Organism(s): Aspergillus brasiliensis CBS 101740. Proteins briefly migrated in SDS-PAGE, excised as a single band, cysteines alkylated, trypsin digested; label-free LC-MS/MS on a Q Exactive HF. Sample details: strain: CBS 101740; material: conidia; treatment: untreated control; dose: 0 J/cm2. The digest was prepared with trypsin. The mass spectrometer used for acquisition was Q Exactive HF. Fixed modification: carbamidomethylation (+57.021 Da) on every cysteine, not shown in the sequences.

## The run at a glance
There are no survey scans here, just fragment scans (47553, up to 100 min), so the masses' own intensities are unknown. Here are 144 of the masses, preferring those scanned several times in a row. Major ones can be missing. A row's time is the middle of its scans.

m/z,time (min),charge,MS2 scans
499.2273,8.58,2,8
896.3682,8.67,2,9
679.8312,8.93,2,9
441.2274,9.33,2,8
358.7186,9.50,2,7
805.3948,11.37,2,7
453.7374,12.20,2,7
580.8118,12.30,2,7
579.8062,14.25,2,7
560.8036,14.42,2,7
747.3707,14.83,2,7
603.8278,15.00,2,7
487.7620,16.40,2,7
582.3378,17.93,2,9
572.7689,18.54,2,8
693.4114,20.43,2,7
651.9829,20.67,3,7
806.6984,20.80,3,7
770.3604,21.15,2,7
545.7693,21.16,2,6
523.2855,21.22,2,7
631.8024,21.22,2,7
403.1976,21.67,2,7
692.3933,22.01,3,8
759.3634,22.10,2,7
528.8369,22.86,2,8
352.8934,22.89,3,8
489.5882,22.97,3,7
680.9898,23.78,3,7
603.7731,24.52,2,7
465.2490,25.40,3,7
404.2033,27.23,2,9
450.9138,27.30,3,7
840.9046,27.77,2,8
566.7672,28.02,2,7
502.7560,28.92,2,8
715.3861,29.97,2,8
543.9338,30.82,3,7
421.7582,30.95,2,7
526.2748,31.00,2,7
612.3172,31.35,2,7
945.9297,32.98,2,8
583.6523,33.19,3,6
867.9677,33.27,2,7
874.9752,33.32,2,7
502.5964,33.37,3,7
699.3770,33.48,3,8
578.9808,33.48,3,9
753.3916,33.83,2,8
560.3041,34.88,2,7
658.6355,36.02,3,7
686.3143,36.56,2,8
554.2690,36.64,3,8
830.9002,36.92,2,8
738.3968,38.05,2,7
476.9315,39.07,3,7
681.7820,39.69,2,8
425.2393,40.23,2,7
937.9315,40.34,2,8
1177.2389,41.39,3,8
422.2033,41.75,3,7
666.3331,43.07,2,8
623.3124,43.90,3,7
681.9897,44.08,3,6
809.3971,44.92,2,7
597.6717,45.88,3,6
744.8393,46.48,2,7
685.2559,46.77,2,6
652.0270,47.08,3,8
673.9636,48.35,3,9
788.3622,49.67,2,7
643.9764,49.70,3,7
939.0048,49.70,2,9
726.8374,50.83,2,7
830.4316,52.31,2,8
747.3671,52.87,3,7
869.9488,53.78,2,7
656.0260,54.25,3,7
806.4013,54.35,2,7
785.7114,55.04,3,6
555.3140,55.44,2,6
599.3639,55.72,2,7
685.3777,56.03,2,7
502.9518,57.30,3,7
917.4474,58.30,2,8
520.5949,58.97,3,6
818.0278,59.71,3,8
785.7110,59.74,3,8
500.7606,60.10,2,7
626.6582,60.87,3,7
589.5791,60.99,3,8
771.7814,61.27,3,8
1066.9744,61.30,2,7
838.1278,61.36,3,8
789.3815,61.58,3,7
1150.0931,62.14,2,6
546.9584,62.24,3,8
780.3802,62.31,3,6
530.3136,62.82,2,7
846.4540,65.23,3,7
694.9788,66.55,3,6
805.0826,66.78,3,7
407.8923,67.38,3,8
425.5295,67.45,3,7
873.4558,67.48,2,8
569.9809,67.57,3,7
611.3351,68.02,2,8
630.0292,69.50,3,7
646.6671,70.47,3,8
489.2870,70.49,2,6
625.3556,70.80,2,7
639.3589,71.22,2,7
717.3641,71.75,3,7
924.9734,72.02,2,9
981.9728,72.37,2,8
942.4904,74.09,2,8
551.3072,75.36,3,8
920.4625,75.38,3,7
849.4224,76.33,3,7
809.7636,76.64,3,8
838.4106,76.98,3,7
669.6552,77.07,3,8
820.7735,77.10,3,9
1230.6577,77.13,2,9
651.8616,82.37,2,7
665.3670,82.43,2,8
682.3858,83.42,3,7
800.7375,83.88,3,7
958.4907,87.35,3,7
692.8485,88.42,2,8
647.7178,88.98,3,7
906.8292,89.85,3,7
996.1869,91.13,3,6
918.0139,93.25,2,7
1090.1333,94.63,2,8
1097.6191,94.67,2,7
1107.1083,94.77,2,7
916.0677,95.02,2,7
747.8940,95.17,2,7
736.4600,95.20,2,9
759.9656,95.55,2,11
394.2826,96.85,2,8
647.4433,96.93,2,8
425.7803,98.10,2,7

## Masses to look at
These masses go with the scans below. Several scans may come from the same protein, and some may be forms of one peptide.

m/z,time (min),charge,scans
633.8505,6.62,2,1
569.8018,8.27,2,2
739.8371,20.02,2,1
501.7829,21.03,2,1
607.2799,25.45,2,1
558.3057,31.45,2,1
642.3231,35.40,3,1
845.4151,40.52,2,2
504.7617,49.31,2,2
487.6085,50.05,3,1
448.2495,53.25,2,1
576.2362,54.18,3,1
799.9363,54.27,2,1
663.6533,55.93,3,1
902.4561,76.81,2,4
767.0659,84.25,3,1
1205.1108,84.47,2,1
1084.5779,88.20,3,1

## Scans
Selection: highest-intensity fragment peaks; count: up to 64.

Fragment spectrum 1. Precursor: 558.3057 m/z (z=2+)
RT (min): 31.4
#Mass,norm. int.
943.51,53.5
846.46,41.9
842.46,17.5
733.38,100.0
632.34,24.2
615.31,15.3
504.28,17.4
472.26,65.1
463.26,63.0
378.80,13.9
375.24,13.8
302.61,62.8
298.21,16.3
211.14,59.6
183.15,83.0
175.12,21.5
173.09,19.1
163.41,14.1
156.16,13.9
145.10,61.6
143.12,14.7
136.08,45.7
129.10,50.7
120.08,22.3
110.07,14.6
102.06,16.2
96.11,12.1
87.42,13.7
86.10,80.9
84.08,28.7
Interpreted peaks: 175.12 is y1 +R; 375.24 is y3 +LS; 504.28 is y4 +E; 632.34 is y5 +Q; 733.38 is y6 +T; 846.46 is y7 +L; 943.51 is y8 +P; 472.26 is y8 2+; 173.09 is b2 +TA; 615.31 is y5-NH3; 463.26 is y8-H2O 2+; 145.10 is a2; 183.15 is internal PL-CO; 211.14 is internal PL; 86.10 is imm(L/I); 102.06 is imm(E)
Rank 1: TAPLTQELSR (confident, 99%)

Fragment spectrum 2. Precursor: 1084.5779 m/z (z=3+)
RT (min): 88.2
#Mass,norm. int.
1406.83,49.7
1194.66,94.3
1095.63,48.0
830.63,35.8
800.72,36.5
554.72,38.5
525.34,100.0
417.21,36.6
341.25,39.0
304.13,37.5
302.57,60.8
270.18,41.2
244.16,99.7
Interpreted peaks: 244.16 is y2 +PK; 525.34 is y5 +PLA; 1194.66 is y11; 1406.83 is y13 +VI; 270.18 is b3 +VLG; 304.13 is internal GVM(+15.99); 341.25 is internal KVI; 417.21 is internal LGVM(+15.99)
Rank 1: VLGVM(+15.99)ALLDEEETDWKVIVIDINDPLAPK (possible, 60%)

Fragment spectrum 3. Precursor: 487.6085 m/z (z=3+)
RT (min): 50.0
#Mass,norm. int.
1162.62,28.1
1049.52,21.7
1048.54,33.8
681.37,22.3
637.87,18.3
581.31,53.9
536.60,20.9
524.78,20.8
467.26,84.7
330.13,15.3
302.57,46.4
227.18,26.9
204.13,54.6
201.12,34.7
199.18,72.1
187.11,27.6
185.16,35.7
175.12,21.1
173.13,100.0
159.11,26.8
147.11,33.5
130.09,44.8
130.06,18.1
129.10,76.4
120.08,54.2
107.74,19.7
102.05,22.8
Interpreted peaks: 147.11 is y1 +K; 204.13 is y2 +G; 467.26 is y8 2+; 1048.54 is y9 +D; 524.78 is y9 2+; 581.31 is y10 2+ +I; 681.37 is y12 2+ +SI; 187.11 is b2 +VS; 129.10 is y1-H2O; 130.09 is y1-NH3; 159.11 is a2; 173.13 is internal SI-CO; 199.18 is internal II-CO; 201.12 is internal SI; 227.18 is internal II; 102.05 is imm(E); 120.08 is imm(F)
Rank 1: VSIIDSRPLFEGK (confident, 99%)

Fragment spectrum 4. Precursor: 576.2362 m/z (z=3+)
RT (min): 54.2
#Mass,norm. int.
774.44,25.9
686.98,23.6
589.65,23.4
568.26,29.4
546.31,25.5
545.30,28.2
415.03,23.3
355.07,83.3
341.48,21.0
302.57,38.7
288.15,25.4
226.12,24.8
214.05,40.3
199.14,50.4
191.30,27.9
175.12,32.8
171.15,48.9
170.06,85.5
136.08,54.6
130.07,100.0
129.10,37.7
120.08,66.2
Interpreted peaks: no ion series assigned
Rank 1: not identified

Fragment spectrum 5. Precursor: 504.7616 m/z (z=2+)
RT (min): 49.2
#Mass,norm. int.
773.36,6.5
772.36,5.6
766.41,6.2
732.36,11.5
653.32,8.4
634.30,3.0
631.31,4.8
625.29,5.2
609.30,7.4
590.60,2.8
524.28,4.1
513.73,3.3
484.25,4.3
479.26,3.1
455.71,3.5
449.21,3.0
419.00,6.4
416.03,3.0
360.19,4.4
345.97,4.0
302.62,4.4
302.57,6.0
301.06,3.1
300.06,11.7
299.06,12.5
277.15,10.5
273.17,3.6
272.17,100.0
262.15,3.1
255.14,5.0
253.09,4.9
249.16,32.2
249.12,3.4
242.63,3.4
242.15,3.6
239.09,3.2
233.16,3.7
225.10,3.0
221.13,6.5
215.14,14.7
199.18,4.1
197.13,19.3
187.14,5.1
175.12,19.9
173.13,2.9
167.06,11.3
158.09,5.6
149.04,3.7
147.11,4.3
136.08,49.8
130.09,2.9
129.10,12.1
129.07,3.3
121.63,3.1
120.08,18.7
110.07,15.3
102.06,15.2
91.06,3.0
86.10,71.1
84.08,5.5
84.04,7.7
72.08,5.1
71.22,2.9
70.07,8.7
Interpreted peaks: 175.12 is y1 +R; 272.17 is y2 +P; 484.25 is y4 +PD; 242.63 is y4 2+; 631.31 is y5 +F; 732.36 is y6 +T; 277.15 is b2 +YL; 158.09 is y1-NH3; 255.14 is y2-NH3; 360.19 is b3-H2O; 249.16 is a2; 187.14 is internal LT-CO; 197.13 is internal LT-H2O; 215.14 is internal LT; 221.13 is internal TF-CO; 249.12 is internal TF; 70.07 is imm(P); 86.10 is imm(L/I); 120.08 is imm(F); 136.08 is imm(Y)
Rank 1: YLTFPDPR (confident, 98%)

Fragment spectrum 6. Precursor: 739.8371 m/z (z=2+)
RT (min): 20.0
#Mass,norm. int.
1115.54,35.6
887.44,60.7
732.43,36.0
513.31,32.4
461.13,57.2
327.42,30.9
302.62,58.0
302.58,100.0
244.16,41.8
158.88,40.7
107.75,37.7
Interpreted peaks: 244.16 is y2 +PK; 887.44 is y8; 1115.54 is y10 +DI; 461.13 is b4-H2O
Rank 1: ESM(+15.99)DIDQTPTTPK (probable, 90%)

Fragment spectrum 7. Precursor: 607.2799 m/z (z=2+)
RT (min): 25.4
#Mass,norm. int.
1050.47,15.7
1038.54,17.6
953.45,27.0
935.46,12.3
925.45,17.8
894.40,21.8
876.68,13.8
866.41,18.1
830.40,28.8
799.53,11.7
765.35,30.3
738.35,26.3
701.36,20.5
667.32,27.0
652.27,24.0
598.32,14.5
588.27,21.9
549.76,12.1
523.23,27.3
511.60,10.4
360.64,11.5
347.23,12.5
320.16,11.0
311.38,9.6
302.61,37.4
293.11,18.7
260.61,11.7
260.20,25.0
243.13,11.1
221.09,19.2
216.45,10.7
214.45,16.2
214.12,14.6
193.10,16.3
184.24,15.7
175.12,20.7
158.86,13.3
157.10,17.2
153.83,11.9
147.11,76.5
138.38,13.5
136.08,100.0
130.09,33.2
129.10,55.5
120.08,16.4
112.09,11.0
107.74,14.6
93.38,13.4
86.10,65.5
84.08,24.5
Interpreted peaks: 175.12 is y1 +R; 523.23 is y4 +NM(+15.99)S; 652.27 is y5 +E; 765.35 is y6 +L; 894.40 is y7 +E; 157.10 is b2 +VG; 320.16 is b3 +Y; 588.27 is y5-CH4SO; 830.40 is y7-CH4SO; 129.10 is a2; 86.10 is imm(L/I); 112.09 is imm(R-NH3); 136.08 is imm(Y)
Rank 1: VGYELENM(+15.99)SR (confident, 99%)
Probably co-isolated: RYEAFAQSLK, 2+, precursor 606.82. Ions: 147.11 is y1; 260.20 is y2; 667.32 is b5; 738.35 is b6; 866.41 is b7; 953.45 is b8

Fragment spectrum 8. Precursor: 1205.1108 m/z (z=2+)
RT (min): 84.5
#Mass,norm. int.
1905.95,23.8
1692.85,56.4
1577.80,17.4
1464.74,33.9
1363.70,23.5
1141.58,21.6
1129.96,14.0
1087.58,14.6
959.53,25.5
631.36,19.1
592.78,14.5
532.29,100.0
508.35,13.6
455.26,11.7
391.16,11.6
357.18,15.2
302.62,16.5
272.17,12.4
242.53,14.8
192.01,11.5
Interpreted peaks: 272.17 is y2 +PR; 532.29 is y4 +P(+15.99)F; 631.36 is y5 +V; 959.53 is y8 +TNL; 1087.58 is y9 +Q; 1363.70 is y11 +EF; 1464.74 is y12 +T; 1577.80 is y13 +L; 1692.85 is y14 +D; 1905.95 is y16 +NV; 391.16 is b4; 357.18 is internal DGAL
Rank 1: FDGALNVDLTEFQTNLVP(+15.99)FPR (likely, 65%); else FDGALNVDLTEFQTNLVPFP(+15.99)R (unlikely, 10%)

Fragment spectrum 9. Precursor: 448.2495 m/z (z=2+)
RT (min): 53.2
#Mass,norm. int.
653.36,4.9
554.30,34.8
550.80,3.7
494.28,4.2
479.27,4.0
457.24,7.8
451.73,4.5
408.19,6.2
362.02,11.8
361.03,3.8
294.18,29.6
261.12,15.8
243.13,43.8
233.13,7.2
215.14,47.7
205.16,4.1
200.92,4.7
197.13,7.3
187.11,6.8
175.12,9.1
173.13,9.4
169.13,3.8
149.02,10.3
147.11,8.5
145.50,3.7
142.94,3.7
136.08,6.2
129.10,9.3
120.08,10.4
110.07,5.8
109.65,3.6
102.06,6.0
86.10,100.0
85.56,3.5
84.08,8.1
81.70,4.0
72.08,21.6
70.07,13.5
Interpreted peaks: 147.11 is y1 +K; 294.18 is y2 +F; 457.24 is y3 +Y; 554.30 is y4 +P; 653.36 is y5 +V; 243.13 is b2 +LE; 129.10 is y1-H2O; 215.14 is a2; 169.13 is internal VP-CO; 197.13 is internal VP; 233.13 is internal PY-CO; 261.12 is internal PY; 70.07 is imm(P); 72.08 is imm(V); 84.08 is imm(K-NH3); 86.10 is imm(L/I); 102.06 is imm(E); 120.08 is imm(F); 136.08 is imm(Y)
Rank 1: LEVPYFK (confident, 99%)

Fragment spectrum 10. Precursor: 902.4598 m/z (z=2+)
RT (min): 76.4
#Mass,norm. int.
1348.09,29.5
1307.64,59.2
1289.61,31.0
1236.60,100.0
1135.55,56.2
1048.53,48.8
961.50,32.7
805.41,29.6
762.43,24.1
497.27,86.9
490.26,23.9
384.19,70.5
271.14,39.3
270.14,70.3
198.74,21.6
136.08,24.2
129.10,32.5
Interpreted peaks: 490.26 is y4; 805.41 is y7 +DLS; 961.50 is y9 +GV; 1048.53 is y10 +S; 1135.55 is y11 +S; 1236.60 is y12 +T; 1307.64 is y13 +A; 270.14 is b3 +(+42.01)-AGV; 384.19 is b4 +N; 497.27 is b5 +L; 1289.61 is y13-H2O; 271.14 is internal GVN
Rank 1: (+42.01)-AGVNLATSSGVDLSSEVR (confident, 99%)

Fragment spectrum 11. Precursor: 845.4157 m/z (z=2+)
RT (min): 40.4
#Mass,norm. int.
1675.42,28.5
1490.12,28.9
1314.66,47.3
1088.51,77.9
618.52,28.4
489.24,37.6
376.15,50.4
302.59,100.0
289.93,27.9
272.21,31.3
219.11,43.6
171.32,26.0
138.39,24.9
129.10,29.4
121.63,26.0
Interpreted peaks: 1088.51 is y9; 1314.66 is y11 +LL; 376.15 is b3 +M(+15.99)VE; 489.24 is b4 +L; 219.11 is a2
Rank 1: M(+15.99)VELLSESYNPHVR (possible, 60%)

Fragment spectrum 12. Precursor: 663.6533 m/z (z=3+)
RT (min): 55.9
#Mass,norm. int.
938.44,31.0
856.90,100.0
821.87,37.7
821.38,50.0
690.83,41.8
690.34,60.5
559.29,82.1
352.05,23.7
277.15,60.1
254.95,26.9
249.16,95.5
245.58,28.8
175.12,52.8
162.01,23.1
Interpreted peaks: 175.12 is y1 +R; 559.29 is y10 2+; 690.34 is y12 2+ +FD; 821.38 is y14 2+ +FD; 856.90 is y15 2+ +A; 938.44 is y16 2+ +Y; 277.15 is b2 +IY; 249.16 is a2
Rank 1: IYAFDFDAETGNISNRR (probable, 90%)

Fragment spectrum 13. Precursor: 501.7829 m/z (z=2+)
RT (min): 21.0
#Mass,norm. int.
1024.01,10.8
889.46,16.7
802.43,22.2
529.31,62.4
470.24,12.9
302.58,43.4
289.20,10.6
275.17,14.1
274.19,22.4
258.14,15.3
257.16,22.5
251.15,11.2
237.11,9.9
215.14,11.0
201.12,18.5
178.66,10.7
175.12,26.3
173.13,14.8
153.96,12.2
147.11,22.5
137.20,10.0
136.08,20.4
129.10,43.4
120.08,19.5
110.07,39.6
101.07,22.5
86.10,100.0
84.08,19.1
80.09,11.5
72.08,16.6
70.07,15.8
Interpreted peaks: 175.12 is y1 +R; 274.19 is y2 +V; 529.31 is y5 +PSA; 802.43 is y8 +SSV; 889.46 is y9 +S; 201.12 is b2 +IS; 257.16 is y2-NH3; 173.13 is a2; 258.14 is internal SAV; 70.07 is imm(P); 72.08 is imm(V); 86.10 is imm(L/I)
Rank 1: ISSSVPSAVR (confident, 99%)

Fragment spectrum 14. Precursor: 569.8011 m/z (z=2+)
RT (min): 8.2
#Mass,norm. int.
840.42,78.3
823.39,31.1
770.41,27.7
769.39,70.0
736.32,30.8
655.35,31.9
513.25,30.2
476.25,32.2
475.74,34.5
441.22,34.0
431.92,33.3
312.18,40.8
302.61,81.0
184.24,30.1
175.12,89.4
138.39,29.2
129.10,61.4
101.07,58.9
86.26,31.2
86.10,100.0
Interpreted peaks: 175.12 is y1 +R; 312.18 is y2 +H; 441.22 is y3 +E; 655.35 is y5 +TL; 769.39 is y6 +N; 840.42 is y7 +A; 513.25 is y9 2+ +GQ; 823.39 is y7-NH3; 475.74 is y8-H2O 2+; 86.10 is imm(L/I); 101.07 is imm(Q)
Rank 1: IGQANTLEHR (confident, 99%)

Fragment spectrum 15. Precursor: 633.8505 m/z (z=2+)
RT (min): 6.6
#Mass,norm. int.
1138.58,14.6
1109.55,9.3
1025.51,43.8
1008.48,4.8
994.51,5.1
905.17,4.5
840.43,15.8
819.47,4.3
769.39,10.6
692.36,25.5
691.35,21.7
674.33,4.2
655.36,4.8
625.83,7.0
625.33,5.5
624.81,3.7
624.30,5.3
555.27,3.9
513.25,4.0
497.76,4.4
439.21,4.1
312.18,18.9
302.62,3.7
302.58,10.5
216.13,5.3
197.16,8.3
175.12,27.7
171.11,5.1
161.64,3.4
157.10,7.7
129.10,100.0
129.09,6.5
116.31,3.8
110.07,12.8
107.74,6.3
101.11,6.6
Compared with scan 14, the neutral mass is about 128.10 Da heavier. Recurring here: scan 14's y1, y2, y5, y6, y7 and y9 2+.
Interpreted peaks: 175.12 is y1 +R; 312.18 is y2 +H; 655.36 is y5 +TLE; 769.39 is y6 +N; 840.43 is y7 +A; 1025.51 is y9 +GQ; 513.25 is y9 2+; 1138.58 is y10 +I; 1008.48 is y9-NH3; 101.11 is a1; 625.33 is p-NH3 2+; 110.07 is imm(H); 625.83 is p-NH3 2+ isotope
Rank 1: KIGQANTLEHR (confident, 99%)

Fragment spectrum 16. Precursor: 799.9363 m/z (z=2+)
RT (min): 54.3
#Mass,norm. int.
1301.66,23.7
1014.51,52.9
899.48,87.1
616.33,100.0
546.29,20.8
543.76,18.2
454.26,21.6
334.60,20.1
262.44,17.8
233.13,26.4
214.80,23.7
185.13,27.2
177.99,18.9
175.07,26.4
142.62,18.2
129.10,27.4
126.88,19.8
Interpreted peaks: 616.33 is y6; 899.48 is y9 +PSV; 1014.51 is y10 +D; 1301.66 is y13 +SSI; 185.13 is b2 +LA; 129.10 is y1-H2O; 454.26 is b5-H2O; 175.07 is internal SS
Rank 1: LAISSIDPSVPEATAK (probable, 90%)

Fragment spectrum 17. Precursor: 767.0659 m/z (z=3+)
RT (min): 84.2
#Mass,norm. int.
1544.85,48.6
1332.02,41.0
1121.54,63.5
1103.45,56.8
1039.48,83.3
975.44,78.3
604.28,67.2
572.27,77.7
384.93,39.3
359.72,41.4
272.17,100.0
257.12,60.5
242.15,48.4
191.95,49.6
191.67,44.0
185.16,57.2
Interpreted peaks: 272.17 is y2 +PR; 604.28 is y5 +AM(+15.99)N; 975.44 is y8 +QNE; 257.12 is b3 +QGA; 242.15 is internal GAL
Rank 1: QGALISLAMVLVQQNEAM(+15.99)NPR (possible, 60%)

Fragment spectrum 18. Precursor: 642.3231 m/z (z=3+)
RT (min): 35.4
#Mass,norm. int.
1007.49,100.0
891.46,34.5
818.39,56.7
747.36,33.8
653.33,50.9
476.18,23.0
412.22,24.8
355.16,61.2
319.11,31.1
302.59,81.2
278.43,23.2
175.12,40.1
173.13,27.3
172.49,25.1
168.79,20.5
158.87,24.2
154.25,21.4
Interpreted peaks: 175.12 is y1 +R; 747.36 is y6; 818.39 is y7 +A; 653.33 is b6; 1007.49 is b10; 355.16 is internal PAAD
Rank 1: EARQPAPAADVAESLQDR via the M+1 peak (probable, 90%)

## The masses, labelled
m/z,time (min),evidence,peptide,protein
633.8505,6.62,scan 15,KIGQANTLEHR,Inorganic pyrophosphatase (A0A1L9UVQ2)
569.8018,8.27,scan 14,IGQANTLEHR,Inorganic pyrophosphatase (A0A1L9UVQ2)
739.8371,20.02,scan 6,ESM(+15.99)DIDQTPTTPK,26S proteasome regulatory subunit RPN2 (A0A1L9UHK3)
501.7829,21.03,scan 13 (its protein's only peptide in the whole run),ISSSVPSAVR,E3 ubiquitin-protein ligase listerin (A0A1L9UPA4) (rests on one peptide)
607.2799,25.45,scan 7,VGYELENM(+15.99)SR,26S proteasome regulatory subunit RPN2 (A0A1L9UHK3)
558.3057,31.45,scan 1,TAPLTQELSR,Dolichyl-phosphate-mannose--protein mannosyltransferase (A0A1L9UN27)
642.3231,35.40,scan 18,EARQPAPAADVAESLQDR via the M+1 peak,26S proteasome regulatory subunit RPN2 (A0A1L9UHK3)
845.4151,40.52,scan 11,M(+15.99)VELLSESYNPHVR (uncertain),"26S proteasome regulatory subunit RPN2 (A0A1L9UHK3), if the peptide is right"
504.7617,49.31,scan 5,YLTFPDPR,26S proteasome regulatory subunit RPN2 (A0A1L9UHK3)
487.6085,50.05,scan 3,VSIIDSRPLFEGK,Translation initiation factor eIF2B subunit delta (A0A1L9V087)
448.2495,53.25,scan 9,LEVPYFK,26S proteasome regulatory subunit RPN2 (A0A1L9UHK3)
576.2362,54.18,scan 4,unassigned,-
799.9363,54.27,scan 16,LAISSIDPSVPEATAK,Translation initiation factor eIF2B subunit delta (A0A1L9V087)
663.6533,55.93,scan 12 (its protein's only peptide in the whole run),IYAFDFDAETGNISNRR,SMP-30/Gluconolactonase/LRE-like region domain-containing protein (A0A1L9UHL3) (rests on one peptide)
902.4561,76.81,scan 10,(+42.01)-AGVNLATSSGVDLSSEVR,Dolichyl-phosphate-mannose--protein mannosyltransferase (A0A1L9UN27)
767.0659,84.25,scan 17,QGALISLAMVLVQQNEAM(+15.99)NPR (uncertain),"26S proteasome regulatory subunit RPN2 (A0A1L9UHK3), if the peptide is right"
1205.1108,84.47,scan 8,FDGALNVDLTEFQTNLVP(+15.99)FPR (uncertain),"Tubulin alpha chain (A0A1L9UBJ2), if the peptide is right"
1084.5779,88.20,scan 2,VLGVM(+15.99)ALLDEEETDWKVIVIDINDPLAPK (uncertain),"Inorganic pyrophosphatase (A0A1L9UVQ2), if the peptide is right"

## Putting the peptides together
- Scans 1 and 10: 2 peptides of Dolichyl-phosphate-mannose--protein mannosyltransferase (ASPBRDRAFT_673745, A0A1L9UN27). These scans cover residues 2-19 and 22-31 of its 741 residues.
- Scans 3 and 16: 2 peptides of Translation initiation factor eIF2B subunit delta (ASPBRDRAFT_115105, A0A1L9V087). These scans cover residues 284-299 and 360-372 of its 565 residues.
- Scans 5, 6, 7, 9 and 18: 5 peptides of 26S proteasome regulatory subunit RPN2 (ASPBRDRAFT_605661, A0A1L9UHK3). These scans cover residues 888-894, 946-958, 1000-1009, 1017-1024 and 1081-1098 of its 1156 residues. Scans 11 and 17 may belong here too.
- Scans 14 and 15: 2 peptides of Inorganic pyrophosphatase (ASPBRDRAFT_117387, A0A1L9UVQ2). These scans cover residues 7-17 of its 287 residues. Scan 2 may belong here too.